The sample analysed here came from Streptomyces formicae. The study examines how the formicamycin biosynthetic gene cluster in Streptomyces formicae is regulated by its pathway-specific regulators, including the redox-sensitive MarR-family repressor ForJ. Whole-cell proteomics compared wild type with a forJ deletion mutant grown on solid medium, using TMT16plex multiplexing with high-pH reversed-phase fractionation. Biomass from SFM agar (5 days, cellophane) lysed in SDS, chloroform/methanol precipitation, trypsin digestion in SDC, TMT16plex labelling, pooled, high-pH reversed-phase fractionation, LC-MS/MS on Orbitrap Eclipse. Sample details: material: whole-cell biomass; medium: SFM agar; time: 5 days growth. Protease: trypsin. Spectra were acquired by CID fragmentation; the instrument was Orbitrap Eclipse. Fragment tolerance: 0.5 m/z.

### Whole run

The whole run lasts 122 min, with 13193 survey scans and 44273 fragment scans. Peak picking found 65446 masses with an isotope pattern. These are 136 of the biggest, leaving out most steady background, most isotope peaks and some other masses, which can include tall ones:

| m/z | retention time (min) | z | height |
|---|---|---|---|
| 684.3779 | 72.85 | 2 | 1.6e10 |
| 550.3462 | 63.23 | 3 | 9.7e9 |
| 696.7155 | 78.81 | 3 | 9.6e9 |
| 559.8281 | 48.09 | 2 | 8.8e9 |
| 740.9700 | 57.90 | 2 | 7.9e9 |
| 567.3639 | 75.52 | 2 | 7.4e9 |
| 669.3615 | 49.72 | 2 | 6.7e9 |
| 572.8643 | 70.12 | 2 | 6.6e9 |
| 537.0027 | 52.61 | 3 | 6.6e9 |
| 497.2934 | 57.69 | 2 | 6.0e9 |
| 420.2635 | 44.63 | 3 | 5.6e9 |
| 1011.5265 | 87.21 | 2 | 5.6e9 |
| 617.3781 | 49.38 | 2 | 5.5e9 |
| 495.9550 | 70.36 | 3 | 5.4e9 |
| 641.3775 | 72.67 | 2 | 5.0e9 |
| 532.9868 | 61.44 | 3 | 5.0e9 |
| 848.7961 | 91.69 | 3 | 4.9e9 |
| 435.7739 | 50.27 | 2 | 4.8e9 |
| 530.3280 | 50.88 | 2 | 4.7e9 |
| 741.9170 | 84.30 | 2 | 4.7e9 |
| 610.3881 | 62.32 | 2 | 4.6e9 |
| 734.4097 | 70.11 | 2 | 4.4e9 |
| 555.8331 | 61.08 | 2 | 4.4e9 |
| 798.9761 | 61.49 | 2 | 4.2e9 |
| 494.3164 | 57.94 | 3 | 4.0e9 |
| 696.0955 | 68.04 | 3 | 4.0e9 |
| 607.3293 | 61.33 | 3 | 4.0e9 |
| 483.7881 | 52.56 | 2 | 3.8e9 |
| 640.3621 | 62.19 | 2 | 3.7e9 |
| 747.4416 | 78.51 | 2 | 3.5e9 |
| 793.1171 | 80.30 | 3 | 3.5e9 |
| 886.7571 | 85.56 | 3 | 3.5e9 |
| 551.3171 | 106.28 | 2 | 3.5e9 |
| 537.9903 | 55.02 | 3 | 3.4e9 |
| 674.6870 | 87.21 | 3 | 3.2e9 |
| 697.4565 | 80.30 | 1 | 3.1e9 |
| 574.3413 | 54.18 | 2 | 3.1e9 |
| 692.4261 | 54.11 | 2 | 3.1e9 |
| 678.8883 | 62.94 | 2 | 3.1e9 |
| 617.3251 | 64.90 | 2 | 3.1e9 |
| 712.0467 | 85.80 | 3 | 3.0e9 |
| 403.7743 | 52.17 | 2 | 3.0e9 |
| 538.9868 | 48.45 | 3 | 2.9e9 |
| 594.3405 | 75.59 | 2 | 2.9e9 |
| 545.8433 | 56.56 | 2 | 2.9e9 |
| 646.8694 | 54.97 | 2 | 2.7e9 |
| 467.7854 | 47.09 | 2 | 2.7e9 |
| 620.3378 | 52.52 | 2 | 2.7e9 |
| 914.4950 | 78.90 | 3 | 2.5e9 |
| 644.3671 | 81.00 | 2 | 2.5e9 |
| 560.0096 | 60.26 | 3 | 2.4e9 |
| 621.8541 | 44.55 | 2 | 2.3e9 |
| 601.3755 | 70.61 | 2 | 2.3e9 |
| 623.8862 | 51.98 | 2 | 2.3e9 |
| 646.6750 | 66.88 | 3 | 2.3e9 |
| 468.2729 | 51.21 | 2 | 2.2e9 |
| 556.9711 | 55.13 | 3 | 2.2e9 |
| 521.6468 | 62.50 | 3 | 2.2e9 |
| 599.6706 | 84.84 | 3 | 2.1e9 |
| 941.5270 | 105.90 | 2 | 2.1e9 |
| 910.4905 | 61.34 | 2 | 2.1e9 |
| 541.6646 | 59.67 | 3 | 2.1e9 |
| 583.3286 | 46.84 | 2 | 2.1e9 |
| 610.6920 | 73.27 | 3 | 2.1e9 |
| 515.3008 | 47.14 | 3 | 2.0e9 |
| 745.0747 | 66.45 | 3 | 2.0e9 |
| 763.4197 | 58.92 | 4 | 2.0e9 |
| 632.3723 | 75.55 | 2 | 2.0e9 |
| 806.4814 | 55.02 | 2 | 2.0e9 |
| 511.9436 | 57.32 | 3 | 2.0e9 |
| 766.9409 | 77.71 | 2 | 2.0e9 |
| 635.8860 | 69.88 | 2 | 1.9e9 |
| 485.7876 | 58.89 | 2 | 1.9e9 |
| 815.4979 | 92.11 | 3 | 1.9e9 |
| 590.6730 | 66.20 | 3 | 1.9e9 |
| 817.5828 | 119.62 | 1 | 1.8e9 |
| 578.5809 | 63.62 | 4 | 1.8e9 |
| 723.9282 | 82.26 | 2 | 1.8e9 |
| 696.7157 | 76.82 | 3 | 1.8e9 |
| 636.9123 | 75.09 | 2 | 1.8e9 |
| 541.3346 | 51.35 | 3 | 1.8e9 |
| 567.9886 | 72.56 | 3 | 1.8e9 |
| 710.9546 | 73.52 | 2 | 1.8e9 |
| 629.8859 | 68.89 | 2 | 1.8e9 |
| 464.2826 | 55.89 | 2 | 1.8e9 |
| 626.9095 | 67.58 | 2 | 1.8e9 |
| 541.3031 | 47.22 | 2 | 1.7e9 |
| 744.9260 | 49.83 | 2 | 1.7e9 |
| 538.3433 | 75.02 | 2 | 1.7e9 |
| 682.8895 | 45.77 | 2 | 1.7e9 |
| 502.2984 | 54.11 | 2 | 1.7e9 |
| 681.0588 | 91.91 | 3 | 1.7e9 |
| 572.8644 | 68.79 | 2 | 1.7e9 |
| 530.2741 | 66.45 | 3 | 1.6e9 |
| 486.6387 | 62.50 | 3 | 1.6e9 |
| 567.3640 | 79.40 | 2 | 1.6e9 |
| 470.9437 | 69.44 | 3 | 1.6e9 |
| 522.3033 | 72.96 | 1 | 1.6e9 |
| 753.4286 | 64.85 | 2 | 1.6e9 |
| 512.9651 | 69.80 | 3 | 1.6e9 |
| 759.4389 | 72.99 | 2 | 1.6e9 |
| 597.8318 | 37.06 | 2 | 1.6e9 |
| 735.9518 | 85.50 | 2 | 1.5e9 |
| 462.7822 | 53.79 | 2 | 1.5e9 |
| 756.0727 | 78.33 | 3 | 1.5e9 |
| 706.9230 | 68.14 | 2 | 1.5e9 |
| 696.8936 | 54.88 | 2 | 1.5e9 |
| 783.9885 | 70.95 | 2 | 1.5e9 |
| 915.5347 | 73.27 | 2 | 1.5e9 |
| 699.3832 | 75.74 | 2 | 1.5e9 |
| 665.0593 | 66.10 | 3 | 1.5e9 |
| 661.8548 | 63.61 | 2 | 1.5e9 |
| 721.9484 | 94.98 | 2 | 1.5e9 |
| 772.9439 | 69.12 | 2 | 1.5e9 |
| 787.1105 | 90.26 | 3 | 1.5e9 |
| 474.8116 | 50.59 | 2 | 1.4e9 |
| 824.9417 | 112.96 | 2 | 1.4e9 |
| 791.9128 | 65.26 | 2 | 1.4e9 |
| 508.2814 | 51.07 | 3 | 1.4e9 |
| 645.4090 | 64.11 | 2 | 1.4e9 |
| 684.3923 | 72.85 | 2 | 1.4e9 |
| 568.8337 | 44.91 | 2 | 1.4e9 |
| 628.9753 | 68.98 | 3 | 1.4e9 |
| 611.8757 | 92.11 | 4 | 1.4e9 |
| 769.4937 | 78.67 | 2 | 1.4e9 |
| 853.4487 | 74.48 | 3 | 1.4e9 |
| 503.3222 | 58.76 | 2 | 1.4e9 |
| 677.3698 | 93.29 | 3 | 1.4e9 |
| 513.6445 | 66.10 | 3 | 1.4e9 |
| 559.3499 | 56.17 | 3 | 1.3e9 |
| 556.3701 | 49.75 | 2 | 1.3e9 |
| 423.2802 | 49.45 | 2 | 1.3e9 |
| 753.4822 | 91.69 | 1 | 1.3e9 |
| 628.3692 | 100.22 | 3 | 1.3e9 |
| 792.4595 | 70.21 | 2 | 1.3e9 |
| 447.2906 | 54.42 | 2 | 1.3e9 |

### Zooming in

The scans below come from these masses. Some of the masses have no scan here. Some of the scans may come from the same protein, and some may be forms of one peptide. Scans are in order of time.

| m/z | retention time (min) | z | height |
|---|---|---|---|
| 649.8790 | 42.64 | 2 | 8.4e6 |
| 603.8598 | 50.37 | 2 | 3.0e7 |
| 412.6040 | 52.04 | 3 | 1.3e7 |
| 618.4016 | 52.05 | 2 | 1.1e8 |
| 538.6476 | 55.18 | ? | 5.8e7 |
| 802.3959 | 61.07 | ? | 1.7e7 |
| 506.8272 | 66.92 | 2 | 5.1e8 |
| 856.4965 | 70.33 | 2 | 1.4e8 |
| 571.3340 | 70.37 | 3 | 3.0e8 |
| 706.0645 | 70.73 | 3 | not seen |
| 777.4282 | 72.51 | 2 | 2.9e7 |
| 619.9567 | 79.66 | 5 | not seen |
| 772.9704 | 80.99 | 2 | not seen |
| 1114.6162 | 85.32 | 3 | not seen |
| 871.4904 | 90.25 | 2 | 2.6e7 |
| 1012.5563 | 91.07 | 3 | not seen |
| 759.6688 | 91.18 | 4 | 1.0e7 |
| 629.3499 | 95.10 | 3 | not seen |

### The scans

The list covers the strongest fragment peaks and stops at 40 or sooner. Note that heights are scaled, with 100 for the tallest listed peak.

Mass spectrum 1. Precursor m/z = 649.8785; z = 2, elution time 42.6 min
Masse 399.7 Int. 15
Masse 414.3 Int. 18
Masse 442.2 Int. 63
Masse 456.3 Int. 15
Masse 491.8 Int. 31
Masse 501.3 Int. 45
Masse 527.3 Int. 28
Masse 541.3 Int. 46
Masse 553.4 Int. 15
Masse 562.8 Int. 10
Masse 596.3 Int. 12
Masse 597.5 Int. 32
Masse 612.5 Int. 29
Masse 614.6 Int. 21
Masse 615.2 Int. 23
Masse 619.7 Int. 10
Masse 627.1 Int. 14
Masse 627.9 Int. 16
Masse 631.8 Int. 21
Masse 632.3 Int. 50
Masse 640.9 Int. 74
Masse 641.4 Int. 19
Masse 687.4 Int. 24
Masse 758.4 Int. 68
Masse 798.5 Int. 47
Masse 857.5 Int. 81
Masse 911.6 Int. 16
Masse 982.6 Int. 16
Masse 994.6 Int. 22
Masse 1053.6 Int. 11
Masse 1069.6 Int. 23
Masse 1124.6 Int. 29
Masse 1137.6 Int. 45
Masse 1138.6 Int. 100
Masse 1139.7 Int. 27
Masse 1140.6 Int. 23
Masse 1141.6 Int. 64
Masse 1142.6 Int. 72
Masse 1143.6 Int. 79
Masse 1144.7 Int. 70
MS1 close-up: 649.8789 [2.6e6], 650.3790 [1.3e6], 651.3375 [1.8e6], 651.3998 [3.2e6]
Best hit: (+304.21)-HVAGEIAAAR
Confidence: 0.99
Source protein: Secreted subtilisin-like protease (KY5_1731, A0A291Q4X0)
Peak labels: y5 501.3, y7 687.4, y8 758.4, y9 857.5, b1 442.2, b2 541.3, b3 612.5, b5 798.5, b5++ 399.7, b6 911.6, b6++ 456.3, b7 982.6, b7++ 491.8, b8 1053.6, b8++ 527.3, b9 1124.6, b9++ 562.8, a1 414.3, prec-H2O++ 640.9

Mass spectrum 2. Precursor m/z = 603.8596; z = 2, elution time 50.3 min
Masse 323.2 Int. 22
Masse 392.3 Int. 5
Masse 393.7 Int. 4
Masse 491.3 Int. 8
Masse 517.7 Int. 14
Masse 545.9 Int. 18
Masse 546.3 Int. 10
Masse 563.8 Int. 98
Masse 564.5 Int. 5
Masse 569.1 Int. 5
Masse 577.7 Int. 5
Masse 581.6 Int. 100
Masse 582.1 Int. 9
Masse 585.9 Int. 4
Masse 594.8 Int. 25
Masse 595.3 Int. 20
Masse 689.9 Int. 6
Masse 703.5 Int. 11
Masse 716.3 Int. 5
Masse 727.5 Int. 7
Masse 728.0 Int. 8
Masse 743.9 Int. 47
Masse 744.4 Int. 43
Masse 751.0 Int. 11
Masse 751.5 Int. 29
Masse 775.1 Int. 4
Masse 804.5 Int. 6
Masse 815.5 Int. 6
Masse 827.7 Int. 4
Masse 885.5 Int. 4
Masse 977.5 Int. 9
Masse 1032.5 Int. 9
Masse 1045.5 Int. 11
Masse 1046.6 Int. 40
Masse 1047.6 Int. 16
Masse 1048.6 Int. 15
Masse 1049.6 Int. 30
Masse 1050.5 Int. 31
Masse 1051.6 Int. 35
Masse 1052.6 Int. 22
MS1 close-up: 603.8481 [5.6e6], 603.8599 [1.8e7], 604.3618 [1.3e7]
Best hit: (+304.21)-SVLVTGGNR
Confidence: 0.90
Source protein: 3-oxoacyl-[acyl-carrier-protein] reductase (KY5_1720c, A0A291Q5D0)
Peak labels: y7 716.3, y8 815.5, b1 392.3, b2 491.3, b4 703.5, b5 804.5, b8 1032.5, prec-H2O++ 594.8

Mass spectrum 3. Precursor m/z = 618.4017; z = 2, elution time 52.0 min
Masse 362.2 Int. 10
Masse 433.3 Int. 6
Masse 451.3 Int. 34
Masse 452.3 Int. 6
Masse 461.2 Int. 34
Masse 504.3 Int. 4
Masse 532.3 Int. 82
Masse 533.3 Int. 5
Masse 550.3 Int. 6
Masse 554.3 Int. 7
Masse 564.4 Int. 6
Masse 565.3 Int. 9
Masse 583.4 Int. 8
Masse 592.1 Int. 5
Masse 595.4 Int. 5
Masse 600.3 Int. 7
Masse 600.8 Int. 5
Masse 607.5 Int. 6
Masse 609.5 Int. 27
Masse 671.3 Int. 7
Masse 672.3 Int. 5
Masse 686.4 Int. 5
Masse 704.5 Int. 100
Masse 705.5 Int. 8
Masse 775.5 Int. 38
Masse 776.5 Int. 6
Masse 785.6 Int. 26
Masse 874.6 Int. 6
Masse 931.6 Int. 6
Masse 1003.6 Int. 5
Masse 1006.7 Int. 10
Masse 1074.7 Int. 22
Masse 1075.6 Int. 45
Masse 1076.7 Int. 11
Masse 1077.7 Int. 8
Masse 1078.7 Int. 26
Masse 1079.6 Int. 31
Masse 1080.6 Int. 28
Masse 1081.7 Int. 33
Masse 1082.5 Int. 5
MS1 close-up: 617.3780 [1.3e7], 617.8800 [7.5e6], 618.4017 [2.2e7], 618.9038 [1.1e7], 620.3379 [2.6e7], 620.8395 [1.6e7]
Best hit: (+304.21)-GVAPGVK(+304.21)
Confidence: 0.99
Source protein: Secreted subtilisin-like protease (KY5_1731, A0A291Q4X0)
Peak labels: y1 451.3, y2 550.3, y3 607.5, y4 704.5, y5 775.5, y6 874.6, b1 362.2, b2 461.2, b3 532.3, b5 686.4, b6 785.6, a3 504.3, prec-H2O++ 609.5, y1 M+1 452.3, b3 M+1 533.3, y4 M+1 705.5, y5 M+1 776.5

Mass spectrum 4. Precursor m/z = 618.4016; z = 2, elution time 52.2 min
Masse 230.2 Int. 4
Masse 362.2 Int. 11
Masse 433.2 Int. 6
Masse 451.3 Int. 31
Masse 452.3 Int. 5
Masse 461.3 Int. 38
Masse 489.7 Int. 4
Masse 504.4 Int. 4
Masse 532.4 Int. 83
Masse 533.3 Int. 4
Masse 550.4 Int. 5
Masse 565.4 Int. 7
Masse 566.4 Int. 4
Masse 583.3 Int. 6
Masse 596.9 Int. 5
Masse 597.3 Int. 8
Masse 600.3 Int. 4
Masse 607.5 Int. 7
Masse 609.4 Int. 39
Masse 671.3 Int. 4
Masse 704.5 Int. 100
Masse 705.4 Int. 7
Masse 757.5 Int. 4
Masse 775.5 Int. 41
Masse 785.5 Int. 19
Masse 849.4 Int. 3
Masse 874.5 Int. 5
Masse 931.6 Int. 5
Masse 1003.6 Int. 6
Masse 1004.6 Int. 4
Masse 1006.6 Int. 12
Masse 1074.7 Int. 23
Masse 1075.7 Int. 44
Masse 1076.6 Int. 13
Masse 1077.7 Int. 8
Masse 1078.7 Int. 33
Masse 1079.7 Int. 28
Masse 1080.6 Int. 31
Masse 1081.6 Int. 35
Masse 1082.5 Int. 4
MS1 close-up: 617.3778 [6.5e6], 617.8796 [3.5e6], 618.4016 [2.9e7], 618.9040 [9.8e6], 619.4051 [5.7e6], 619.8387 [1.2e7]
Same precursor as scan 3 and at about the same time. Shared peaks include scan 3's b3, b6, y1, y2, y3, y4, y5 and y6.
Best hit: (+304.21)-GVAPGVK(+304.21)
Confidence: 0.99
Source protein: Secreted subtilisin-like protease (KY5_1731, A0A291Q4X0)
Peak labels: y1 451.3, y2 550.4, y3 607.5, y4 704.5, y5 775.5, y6 874.5, b1 362.2, b2 461.3, b3 532.4, b6 785.5, a3 504.4, prec-H2O++ 609.4, y1 M+1 452.3, y4 M+1 705.4

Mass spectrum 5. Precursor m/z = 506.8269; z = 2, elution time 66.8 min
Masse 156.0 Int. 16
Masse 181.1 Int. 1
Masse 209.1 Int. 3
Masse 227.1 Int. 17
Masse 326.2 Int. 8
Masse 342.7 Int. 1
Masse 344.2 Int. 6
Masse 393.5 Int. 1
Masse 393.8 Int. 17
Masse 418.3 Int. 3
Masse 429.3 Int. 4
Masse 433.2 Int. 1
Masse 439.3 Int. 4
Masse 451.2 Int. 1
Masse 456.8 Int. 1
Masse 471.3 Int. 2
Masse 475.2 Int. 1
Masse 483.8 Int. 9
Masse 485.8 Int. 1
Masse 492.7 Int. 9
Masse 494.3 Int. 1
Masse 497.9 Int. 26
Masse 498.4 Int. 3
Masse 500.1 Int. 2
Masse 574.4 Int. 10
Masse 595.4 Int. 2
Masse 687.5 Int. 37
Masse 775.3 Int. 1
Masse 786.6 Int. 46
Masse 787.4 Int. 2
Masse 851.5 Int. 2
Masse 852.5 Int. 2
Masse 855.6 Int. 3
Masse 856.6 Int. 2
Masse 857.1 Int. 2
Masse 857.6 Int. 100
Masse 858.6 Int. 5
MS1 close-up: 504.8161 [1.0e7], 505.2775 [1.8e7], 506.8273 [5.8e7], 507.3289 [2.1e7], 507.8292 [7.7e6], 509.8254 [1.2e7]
Best hit: (+304.21)-IGVIVAH
Confidence: 0.99
Source protein: Secreted subtilisin-like protease (KY5_1731, A0A291Q4X0)
Peak labels: y1 156.0, y2 227.1, y3 326.2, y4 439.3, y6 595.4, b1 418.3, b3 574.4, b4 687.5, b5 786.6, b6 857.6, y2-H2O 209.1, prec-H2O++ 497.9, b5 M+1 787.4, b6 M+1 858.6

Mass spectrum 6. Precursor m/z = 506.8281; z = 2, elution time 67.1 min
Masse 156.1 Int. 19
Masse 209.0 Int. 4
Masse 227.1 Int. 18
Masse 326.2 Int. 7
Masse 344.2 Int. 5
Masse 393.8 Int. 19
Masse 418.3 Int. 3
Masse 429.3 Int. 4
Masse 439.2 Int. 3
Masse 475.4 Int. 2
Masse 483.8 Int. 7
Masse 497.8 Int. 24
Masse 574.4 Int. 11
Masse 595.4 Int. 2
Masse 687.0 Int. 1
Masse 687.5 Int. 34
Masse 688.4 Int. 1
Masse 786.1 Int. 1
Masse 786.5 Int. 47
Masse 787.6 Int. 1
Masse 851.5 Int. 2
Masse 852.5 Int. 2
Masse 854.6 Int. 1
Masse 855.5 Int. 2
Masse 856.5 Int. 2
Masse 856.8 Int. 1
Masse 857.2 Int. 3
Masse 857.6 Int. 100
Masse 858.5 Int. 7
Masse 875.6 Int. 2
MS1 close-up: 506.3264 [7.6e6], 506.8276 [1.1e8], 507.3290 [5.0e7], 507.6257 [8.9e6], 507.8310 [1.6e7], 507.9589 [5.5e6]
Same precursor as scan 5 and at about the same time. Recurring here: scan 5's b4, b5, b6, y1, y2, y3, y4 and y6.
Best hit: (+304.21)-IGVIVAH
Confidence: 0.99
Source protein: Secreted subtilisin-like protease (KY5_1731, A0A291Q4X0)
Peak labels: y1 156.1, y2 227.1, y3 326.2, y4 439.2, y6 595.4, b1 418.3, b3 574.4, b4 687.5, b5 786.5, b6 857.6, y2-H2O 209.0, prec-H2O++ 497.8, b4 M+1 688.4, b5 M+1 787.6, b6 M+1 858.5

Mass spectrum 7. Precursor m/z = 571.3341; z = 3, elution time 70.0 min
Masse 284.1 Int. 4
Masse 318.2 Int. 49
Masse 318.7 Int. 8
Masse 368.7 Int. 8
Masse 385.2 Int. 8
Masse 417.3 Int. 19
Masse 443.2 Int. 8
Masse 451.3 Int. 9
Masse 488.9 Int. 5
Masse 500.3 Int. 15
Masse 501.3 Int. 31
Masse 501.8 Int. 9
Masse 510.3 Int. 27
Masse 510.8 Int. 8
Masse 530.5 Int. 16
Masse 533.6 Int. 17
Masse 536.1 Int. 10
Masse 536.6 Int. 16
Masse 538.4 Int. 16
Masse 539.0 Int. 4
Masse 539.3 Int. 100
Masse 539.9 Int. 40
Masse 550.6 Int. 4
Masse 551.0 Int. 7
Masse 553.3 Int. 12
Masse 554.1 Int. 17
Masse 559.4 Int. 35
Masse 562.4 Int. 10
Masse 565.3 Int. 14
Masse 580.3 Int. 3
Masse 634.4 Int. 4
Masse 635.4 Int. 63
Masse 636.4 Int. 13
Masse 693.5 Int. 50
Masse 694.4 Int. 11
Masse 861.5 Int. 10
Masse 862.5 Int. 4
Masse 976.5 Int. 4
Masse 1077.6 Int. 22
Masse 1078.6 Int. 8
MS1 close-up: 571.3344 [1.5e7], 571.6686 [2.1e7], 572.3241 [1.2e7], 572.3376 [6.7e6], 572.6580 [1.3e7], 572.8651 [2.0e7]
Best hit: (+304.21)-FQIPADTPSK(+304.21)
Confidence: 0.99
Source protein: Secreted subtilisin-like protease (KY5_1731, A0A291Q4X0)
Peak labels: y1 451.3, y2 538.4, y3 635.4, y3++ 318.2, y4++ 368.7, y7++ 510.3, b2 580.3, b3 693.5, b5 861.5, b6 976.5, b6++ 488.9, b7 1077.6, b7++ 539.3, y5-H2O++ 417.3, y7-H2O++ 501.3, b2-H2O 562.4, b7-H2O++ 530.5, y3 M+1 636.4, b3 M+1 694.4, b5 M+1 862.5, b7 M+1 1078.6

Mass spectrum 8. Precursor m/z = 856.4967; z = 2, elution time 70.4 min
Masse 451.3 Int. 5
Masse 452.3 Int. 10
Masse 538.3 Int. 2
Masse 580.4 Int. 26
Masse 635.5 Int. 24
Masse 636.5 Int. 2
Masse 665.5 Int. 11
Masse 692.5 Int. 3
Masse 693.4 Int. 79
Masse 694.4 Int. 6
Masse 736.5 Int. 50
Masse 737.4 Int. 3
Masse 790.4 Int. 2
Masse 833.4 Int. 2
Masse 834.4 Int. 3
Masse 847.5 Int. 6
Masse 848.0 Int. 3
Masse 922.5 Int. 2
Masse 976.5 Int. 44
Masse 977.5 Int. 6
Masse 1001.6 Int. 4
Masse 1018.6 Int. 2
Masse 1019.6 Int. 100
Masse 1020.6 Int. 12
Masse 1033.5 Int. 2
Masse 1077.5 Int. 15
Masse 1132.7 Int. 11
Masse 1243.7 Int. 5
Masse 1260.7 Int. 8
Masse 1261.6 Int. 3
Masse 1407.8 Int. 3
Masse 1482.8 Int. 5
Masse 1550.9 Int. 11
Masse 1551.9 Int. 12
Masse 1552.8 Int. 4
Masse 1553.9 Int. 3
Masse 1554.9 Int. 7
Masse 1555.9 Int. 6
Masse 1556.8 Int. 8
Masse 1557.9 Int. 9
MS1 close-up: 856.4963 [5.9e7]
The same neutral mass as scan 7, in a different charge state and at about the same time. The peaks in common include scan 7's b2, b3, b6, b7, y1, y2 and y3.
Best hit: (+304.21)-FQIPADTPSK(+304.21)
Confidence: 0.99
Source protein: Secreted subtilisin-like protease (KY5_1731, A0A291Q4X0)
Peak labels: y1 451.3, y2 538.3, y3 635.5, y4 736.5, y6 922.5, y7 1019.6, y8 1132.7, y9 1260.7, b1 452.3, b2 580.4, b3 693.4, b4 790.4, b6 976.5, b7 1077.5, y5-H2O 833.4, y5-NH3 834.4, y7-H2O 1001.6, a3 665.5, prec-H2O++ 847.5, y3 M+1 636.5, b3 M+1 694.4, y4 M+1 737.4, b6 M+1 977.5, y7 M+1 1020.6

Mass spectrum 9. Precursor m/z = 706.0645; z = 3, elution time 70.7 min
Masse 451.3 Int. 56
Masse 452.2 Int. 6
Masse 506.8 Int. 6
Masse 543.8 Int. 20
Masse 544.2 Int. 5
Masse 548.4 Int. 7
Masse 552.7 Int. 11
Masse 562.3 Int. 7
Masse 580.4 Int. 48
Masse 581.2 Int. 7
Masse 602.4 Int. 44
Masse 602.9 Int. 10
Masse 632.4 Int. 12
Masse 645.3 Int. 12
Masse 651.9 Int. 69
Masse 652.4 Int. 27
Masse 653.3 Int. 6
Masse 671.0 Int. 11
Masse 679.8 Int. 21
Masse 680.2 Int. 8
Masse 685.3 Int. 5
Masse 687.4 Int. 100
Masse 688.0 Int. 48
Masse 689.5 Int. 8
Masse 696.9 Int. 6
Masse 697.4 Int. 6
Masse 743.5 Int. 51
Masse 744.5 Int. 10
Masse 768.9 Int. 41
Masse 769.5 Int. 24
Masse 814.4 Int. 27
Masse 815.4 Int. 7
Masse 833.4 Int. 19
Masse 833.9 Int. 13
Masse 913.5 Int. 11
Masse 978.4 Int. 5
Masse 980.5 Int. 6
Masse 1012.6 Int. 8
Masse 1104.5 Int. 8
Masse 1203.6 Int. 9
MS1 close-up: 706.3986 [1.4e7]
Best hit: (+304.21)-AIAEN(+0.98)GGSVVVAYEK(+304.21)
Confidence: 0.90
Source protein: Secreted subtilisin-like protease (KY5_1731, A0A291Q4X0)
Peak labels: y1 451.3, y2 580.4, y3 743.5, y4 814.4, y5 913.5, y6 1012.6, y6++ 506.8, b4 689.5, b9 1104.5, b9++ 552.7, b10 1203.6, b10++ 602.4, b11++ 651.9, b12++ 687.4, b13++ 768.9, b14++ 833.9, y2-H2O 562.3, b9-H2O++ 543.8, y1 M+1 452.2, y2 M+1 581.2, y3 M+1 744.5, y4 M+1 815.4

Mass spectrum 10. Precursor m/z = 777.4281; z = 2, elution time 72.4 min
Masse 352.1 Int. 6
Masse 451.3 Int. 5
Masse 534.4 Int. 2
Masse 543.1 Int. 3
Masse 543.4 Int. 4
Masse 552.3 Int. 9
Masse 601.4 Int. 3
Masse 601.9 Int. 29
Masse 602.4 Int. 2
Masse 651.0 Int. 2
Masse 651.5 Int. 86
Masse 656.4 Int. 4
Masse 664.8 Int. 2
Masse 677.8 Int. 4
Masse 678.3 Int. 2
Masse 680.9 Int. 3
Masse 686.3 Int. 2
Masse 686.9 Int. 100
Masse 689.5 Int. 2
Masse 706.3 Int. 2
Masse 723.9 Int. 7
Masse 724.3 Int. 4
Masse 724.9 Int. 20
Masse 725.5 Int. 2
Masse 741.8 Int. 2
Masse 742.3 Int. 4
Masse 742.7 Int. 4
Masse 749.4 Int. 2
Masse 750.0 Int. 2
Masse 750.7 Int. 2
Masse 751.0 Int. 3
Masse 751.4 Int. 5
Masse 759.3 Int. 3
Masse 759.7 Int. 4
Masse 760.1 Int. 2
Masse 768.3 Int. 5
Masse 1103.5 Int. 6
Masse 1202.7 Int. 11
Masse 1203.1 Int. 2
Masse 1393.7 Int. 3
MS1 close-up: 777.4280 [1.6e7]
Best hit: (+304.21)-AIAENGGSVVVAY
Confidence: 0.90
Source protein: Secreted subtilisin-like protease (KY5_1731, A0A291Q4X0)
Peak labels: y3 352.1, y4 451.3, y8 751.4, b9 1103.5, b10 1202.7, prec-H2O++ 768.3

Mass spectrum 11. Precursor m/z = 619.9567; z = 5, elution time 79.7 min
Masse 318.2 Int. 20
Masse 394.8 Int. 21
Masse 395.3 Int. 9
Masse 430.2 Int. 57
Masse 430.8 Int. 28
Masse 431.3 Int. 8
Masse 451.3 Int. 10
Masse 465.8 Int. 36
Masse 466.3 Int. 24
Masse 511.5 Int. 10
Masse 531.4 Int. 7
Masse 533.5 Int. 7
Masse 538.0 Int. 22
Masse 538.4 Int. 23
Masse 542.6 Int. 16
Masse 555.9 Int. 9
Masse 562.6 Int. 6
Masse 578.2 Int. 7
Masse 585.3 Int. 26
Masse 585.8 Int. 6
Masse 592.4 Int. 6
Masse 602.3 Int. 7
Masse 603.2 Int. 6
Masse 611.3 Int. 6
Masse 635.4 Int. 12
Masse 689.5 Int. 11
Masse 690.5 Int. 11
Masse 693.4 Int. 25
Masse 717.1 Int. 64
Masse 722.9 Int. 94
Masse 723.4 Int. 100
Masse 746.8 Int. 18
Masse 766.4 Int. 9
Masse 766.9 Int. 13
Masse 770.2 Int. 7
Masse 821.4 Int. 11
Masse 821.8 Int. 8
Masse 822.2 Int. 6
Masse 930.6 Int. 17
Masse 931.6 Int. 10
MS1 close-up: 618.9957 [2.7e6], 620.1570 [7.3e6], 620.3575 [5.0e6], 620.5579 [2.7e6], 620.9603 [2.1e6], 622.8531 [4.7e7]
Against scan 7, the neutral mass is about 1383.77 Da heavier. The peaks in common include that scan's y1, y2, y3 and y3++.
Best hit: (+304.21)-GVIDVAAPGGDK(+304.21)FQIPADTPSK(+304.21)
Confidence: 0.90
Source protein: Secreted subtilisin-like protease (KY5_1731, A0A291Q4X0)
Peak labels: y1 451.3, y2 538.4, y3 635.4, y3++ 318.2, y14+++ 690.5, y15+++ 722.9, y16+++ 746.8, y17+++ 770.2, b4 689.5, b5++ 394.8, b6++ 430.2, b7 930.6, b7++ 465.8, b7 M+1 931.6

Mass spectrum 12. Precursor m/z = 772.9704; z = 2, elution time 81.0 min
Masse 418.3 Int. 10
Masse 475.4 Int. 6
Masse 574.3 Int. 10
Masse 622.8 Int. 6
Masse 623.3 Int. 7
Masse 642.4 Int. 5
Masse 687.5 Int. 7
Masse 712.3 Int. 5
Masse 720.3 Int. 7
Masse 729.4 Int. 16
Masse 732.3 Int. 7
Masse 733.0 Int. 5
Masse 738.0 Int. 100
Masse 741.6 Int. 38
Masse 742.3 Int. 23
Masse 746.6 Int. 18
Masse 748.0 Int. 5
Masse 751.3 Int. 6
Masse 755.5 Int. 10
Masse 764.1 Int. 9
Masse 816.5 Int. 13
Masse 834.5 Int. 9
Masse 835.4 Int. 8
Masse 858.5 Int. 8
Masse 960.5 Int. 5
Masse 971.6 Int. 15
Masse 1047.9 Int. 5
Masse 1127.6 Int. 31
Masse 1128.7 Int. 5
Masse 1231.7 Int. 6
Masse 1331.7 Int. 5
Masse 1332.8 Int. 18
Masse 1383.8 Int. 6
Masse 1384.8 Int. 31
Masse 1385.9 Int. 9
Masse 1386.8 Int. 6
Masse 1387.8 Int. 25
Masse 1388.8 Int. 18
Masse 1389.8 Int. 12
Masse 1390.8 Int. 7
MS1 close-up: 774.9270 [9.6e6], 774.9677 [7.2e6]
Best hit: (+304.21)-LGVLESGPVTIR
Confidence: 0.99
Source protein: ATP synthase epsilon chain (atpC, A0A291QFD2)
Peak labels: y6 642.4, y7 729.4, y8 858.5, y9 971.6, y11 1127.6, b1 418.3, b2 475.4, b3 574.3, b4 687.5, b5 816.5, b7 960.5, y7-NH3 712.3, prec-H2O++ 764.1

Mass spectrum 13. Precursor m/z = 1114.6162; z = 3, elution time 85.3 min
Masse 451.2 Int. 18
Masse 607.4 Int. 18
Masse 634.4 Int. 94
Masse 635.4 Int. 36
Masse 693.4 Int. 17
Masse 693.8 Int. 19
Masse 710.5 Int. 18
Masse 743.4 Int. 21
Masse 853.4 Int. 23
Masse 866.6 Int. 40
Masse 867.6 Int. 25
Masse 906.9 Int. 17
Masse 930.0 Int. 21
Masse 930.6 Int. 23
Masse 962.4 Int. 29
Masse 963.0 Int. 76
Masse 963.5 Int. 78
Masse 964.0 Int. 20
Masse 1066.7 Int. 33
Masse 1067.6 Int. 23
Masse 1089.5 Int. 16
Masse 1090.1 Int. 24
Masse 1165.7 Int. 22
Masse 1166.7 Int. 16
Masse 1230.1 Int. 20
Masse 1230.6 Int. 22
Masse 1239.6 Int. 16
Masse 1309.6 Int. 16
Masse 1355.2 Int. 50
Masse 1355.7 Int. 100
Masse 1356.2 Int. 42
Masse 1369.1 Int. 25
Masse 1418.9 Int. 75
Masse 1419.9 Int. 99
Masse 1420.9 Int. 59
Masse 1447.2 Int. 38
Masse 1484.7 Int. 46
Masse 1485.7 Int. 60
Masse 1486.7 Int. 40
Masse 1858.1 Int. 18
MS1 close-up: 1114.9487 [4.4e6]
Best hit: (+304.21)-TIDPHEC(+57.02)LDVPTQLPGVVTVSATGVK(+304.21)
Confidence: 0.90
Source protein: Secreted subtilisin-like protease (KY5_1731, A0A291Q4X0)
Peak labels: y1 451.2, y3 607.4, y6 866.6, y8 1066.7, y9 1165.7, y12 1418.9, y16 1858.1, y16++ 930.0, y23++ 1355.2, b3 634.4, b9++ 693.8, b10 1484.7, b14++ 963.0, b17++ 1089.5, b20-NH3++ or b20-H2O++ 1230.1, b3 M+1 635.4, y6 M+1 867.6, y8 M+1 1067.6, y9 M+1 1166.7

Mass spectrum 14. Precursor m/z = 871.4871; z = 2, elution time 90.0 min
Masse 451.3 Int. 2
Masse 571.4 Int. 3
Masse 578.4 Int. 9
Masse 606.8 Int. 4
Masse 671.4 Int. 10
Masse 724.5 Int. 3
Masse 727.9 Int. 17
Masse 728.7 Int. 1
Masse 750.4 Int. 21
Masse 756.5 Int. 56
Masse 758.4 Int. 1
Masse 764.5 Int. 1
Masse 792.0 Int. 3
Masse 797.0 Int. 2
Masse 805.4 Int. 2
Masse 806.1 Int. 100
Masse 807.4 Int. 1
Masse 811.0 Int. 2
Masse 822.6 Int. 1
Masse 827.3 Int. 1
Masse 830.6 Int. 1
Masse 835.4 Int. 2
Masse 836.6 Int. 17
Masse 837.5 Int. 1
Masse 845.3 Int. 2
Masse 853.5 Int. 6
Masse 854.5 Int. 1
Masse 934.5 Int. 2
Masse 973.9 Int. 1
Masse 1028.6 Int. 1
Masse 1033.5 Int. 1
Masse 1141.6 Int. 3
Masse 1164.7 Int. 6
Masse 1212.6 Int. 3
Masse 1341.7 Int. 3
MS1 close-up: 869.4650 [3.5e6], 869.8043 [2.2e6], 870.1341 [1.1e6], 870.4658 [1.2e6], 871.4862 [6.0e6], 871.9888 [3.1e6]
Best hit: (+304.21)-SGEPPQQLAELGVL
Confidence: 0.90
Source protein: 3-oxoacyl-[acyl-carrier-protein] reductase (KY5_1720c, A0A291Q5D0)
Peak labels: y11 1164.7, b3 578.4, b8 1141.6, b9 1212.6, b10 1341.7

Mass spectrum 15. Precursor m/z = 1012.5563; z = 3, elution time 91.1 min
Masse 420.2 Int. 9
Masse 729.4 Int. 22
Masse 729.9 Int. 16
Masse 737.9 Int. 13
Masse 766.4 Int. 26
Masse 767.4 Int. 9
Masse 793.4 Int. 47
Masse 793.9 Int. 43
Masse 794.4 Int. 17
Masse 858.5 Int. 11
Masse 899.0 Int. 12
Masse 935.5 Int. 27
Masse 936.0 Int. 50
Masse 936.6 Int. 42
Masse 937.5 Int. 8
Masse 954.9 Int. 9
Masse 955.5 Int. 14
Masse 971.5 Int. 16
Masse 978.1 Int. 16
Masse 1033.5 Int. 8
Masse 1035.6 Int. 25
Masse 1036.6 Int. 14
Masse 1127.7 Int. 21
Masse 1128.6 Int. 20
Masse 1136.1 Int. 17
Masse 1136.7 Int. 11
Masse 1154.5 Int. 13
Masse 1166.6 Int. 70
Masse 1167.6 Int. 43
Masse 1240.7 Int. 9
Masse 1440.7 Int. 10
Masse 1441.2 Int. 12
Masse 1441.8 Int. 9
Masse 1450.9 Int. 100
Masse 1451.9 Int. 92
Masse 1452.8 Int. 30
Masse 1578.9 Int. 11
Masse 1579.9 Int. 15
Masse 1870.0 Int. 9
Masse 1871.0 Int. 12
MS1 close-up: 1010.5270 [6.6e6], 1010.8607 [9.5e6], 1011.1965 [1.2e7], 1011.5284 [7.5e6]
Against scan 12, the neutral mass is about 1490.72 Da heavier. Shared peaks include that scan's y7, y9 and y11.
Best hit: (+304.21)-TTSGDIGVMPGHQPLLGVLESGPVTIR
Confidence: 0.90
Source protein: ATP synthase epsilon chain (atpC, A0A291QFD2)
Peak labels: y7 729.4, y9 971.5, y11 1127.7, y12 1240.7, y14 1450.9, y15 1578.9, y18 1870.0, y18++ 936.0, y22++ 1136.1, b5 766.4, b7 936.6, b8 1035.6, b9 1166.6, b13++ 793.4, b16++ 955.5, b18++ 1033.5, b20++ 1154.5, b12-NH3 1440.7, y8 or y16++ 858.5, b5 M+1 767.4, b7 M+1 937.5, b8 M+1 1036.6, b9 M+1 1167.6, y14 M+1 1451.9, y18 M+1 1871.0

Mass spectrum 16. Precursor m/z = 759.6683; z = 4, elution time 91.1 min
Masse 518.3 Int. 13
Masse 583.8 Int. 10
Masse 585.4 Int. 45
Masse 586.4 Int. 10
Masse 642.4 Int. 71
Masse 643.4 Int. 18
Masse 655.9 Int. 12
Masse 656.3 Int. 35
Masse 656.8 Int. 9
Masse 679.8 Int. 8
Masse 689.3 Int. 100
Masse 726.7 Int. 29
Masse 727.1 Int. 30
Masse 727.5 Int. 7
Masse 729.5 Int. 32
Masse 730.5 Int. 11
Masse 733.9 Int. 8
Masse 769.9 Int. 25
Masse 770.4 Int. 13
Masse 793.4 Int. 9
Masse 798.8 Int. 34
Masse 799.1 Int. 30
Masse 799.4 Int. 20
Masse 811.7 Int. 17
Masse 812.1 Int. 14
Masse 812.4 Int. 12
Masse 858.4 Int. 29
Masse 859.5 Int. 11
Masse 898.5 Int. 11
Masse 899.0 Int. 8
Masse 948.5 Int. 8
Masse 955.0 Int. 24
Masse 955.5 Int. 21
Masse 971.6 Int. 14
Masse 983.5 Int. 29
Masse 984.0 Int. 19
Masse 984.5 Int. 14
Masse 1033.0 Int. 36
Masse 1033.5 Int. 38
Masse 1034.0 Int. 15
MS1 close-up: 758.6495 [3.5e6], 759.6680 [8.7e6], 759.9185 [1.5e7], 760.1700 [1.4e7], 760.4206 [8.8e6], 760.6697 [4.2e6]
The same neutral mass as scan 15, in a different charge state and at about the same time. Shared peaks include scan 15's b13++, b18++, y7 and y9.
Best hit: (+304.21)-TTSGDIGVMPGHQPLLGVLESGPVTIR
Confidence: 0.90
Source protein: ATP synthase epsilon chain (atpC, A0A291QFD2)
Peak labels: y5 585.4, y6 642.4, y7 729.5, y8 858.4, y9 971.6, b13++ 793.4, b15++ 898.5, b16++ 955.0, b17++ 983.5, b18++ 1033.5, y5 M+1 586.4, y6 M+1 643.4, y7 M+1 730.5, y8 M+1 859.5

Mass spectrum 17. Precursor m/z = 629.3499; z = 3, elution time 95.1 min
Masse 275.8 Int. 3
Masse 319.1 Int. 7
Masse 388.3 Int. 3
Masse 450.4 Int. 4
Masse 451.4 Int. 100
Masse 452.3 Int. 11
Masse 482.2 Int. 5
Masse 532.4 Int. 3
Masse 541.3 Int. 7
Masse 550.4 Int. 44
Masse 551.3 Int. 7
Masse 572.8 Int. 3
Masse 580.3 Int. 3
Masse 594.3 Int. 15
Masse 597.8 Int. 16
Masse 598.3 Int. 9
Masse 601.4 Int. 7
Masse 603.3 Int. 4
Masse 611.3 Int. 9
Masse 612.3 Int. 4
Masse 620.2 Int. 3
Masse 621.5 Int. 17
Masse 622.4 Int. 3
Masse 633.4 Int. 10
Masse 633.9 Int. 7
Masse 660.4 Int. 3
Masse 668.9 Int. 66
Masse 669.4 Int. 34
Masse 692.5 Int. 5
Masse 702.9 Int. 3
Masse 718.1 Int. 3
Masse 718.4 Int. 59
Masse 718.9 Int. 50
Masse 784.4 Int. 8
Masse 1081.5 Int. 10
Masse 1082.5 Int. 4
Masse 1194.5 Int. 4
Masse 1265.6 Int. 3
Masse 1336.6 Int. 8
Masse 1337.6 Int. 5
Best hit: NGFYGSGLVDALAAVK(+304.21)
Confidence: 0.90
Source protein: Secreted subtilisin-like protease (KY5_1731, A0A291Q4X0)
Peak labels: y1 451.4, y2 550.4, y2++ 275.8, y3 621.5, y4 692.5, y12++ 702.9, y13++ 784.4, b3 319.1, b4 482.2, b11 1081.5, b11++ 541.3, b12 1194.5, b12++ 597.8, b13 1265.6, b13++ 633.4, b14 1336.6, b14++ 668.9, b15++ 718.4, y1 M+1 452.3, y2 M+1 551.3, y3 M+1 622.4, b11 M+1 1082.5, b14 M+1 1337.6

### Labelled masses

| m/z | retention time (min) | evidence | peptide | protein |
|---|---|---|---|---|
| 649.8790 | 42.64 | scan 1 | (+304.21)-HVAGEIAAAR | Secreted subtilisin-like protease (A0A291Q4X0) |
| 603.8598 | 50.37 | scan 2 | (+304.21)-SVLVTGGNR | 3-oxoacyl-[acyl-carrier-protein] reductase (A0A291Q5D0) |
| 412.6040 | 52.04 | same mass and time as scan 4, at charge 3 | (+304.21)-GVAPGVK(+304.21) | Secreted subtilisin-like protease (A0A291Q4X0) |
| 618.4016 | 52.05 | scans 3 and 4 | (+304.21)-GVAPGVK(+304.21) | Secreted subtilisin-like protease (A0A291Q4X0) |
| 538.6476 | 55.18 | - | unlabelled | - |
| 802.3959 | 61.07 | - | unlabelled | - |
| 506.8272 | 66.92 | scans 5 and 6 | (+304.21)-IGVIVAH | Secreted subtilisin-like protease (A0A291Q4X0) |
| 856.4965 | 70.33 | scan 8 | (+304.21)-FQIPADTPSK(+304.21) | Secreted subtilisin-like protease (A0A291Q4X0) |
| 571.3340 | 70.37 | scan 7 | (+304.21)-FQIPADTPSK(+304.21) | Secreted subtilisin-like protease (A0A291Q4X0) |
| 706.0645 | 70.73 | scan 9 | (+304.21)-AIAEN(+0.98)GGSVVVAYEK(+304.21) | Secreted subtilisin-like protease (A0A291Q4X0) |
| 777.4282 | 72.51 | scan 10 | (+304.21)-AIAENGGSVVVAY | Secreted subtilisin-like protease (A0A291Q4X0) |
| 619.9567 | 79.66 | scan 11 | (+304.21)-GVIDVAAPGGDK(+304.21)FQIPADTPSK(+304.21) | Secreted subtilisin-like protease (A0A291Q4X0) |
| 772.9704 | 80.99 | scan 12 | (+304.21)-LGVLESGPVTIR | atpC |
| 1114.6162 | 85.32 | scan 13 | (+304.21)-TIDPHEC(+57.02)LDVPTQLPGVVTVSATGVK(+304.21) | Secreted subtilisin-like protease (A0A291Q4X0) |
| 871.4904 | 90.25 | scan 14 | (+304.21)-SGEPPQQLAELGVL | 3-oxoacyl-[acyl-carrier-protein] reductase (A0A291Q5D0) |
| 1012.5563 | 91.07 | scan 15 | (+304.21)-TTSGDIGVMPGHQPLLGVLESGPVTIR | atpC |
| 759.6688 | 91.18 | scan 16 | (+304.21)-TTSGDIGVMPGHQPLLGVLESGPVTIR | atpC |
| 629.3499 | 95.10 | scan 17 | NGFYGSGLVDALAAVK(+304.21) | Secreted subtilisin-like protease (A0A291Q4X0) |

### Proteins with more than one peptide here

- Scans 1, 3, 4, 5, 6, 7, 8, 9, 10, 11, 13 and 17: 9 peptides of Secreted subtilisin-like protease (KY5_1731, A0A291Q4X0). These scans cover residues 72-93, 230-239, 246-252, 357-382, 394-415 and 497-512 of its 513 residues.
- Scans 2 and 14: 2 peptides of 3-oxoacyl-[acyl-carrier-protein] reductase (KY5_1720c, A0A291Q5D0). These scans cover residues 4-12 and 35-48 of its 239 residues.
- Scans 12, 15 and 16: 2 peptides of ATP synthase epsilon chain (atpC, A0A291QFD2). These scans cover residues 28-54 of its 123 residues.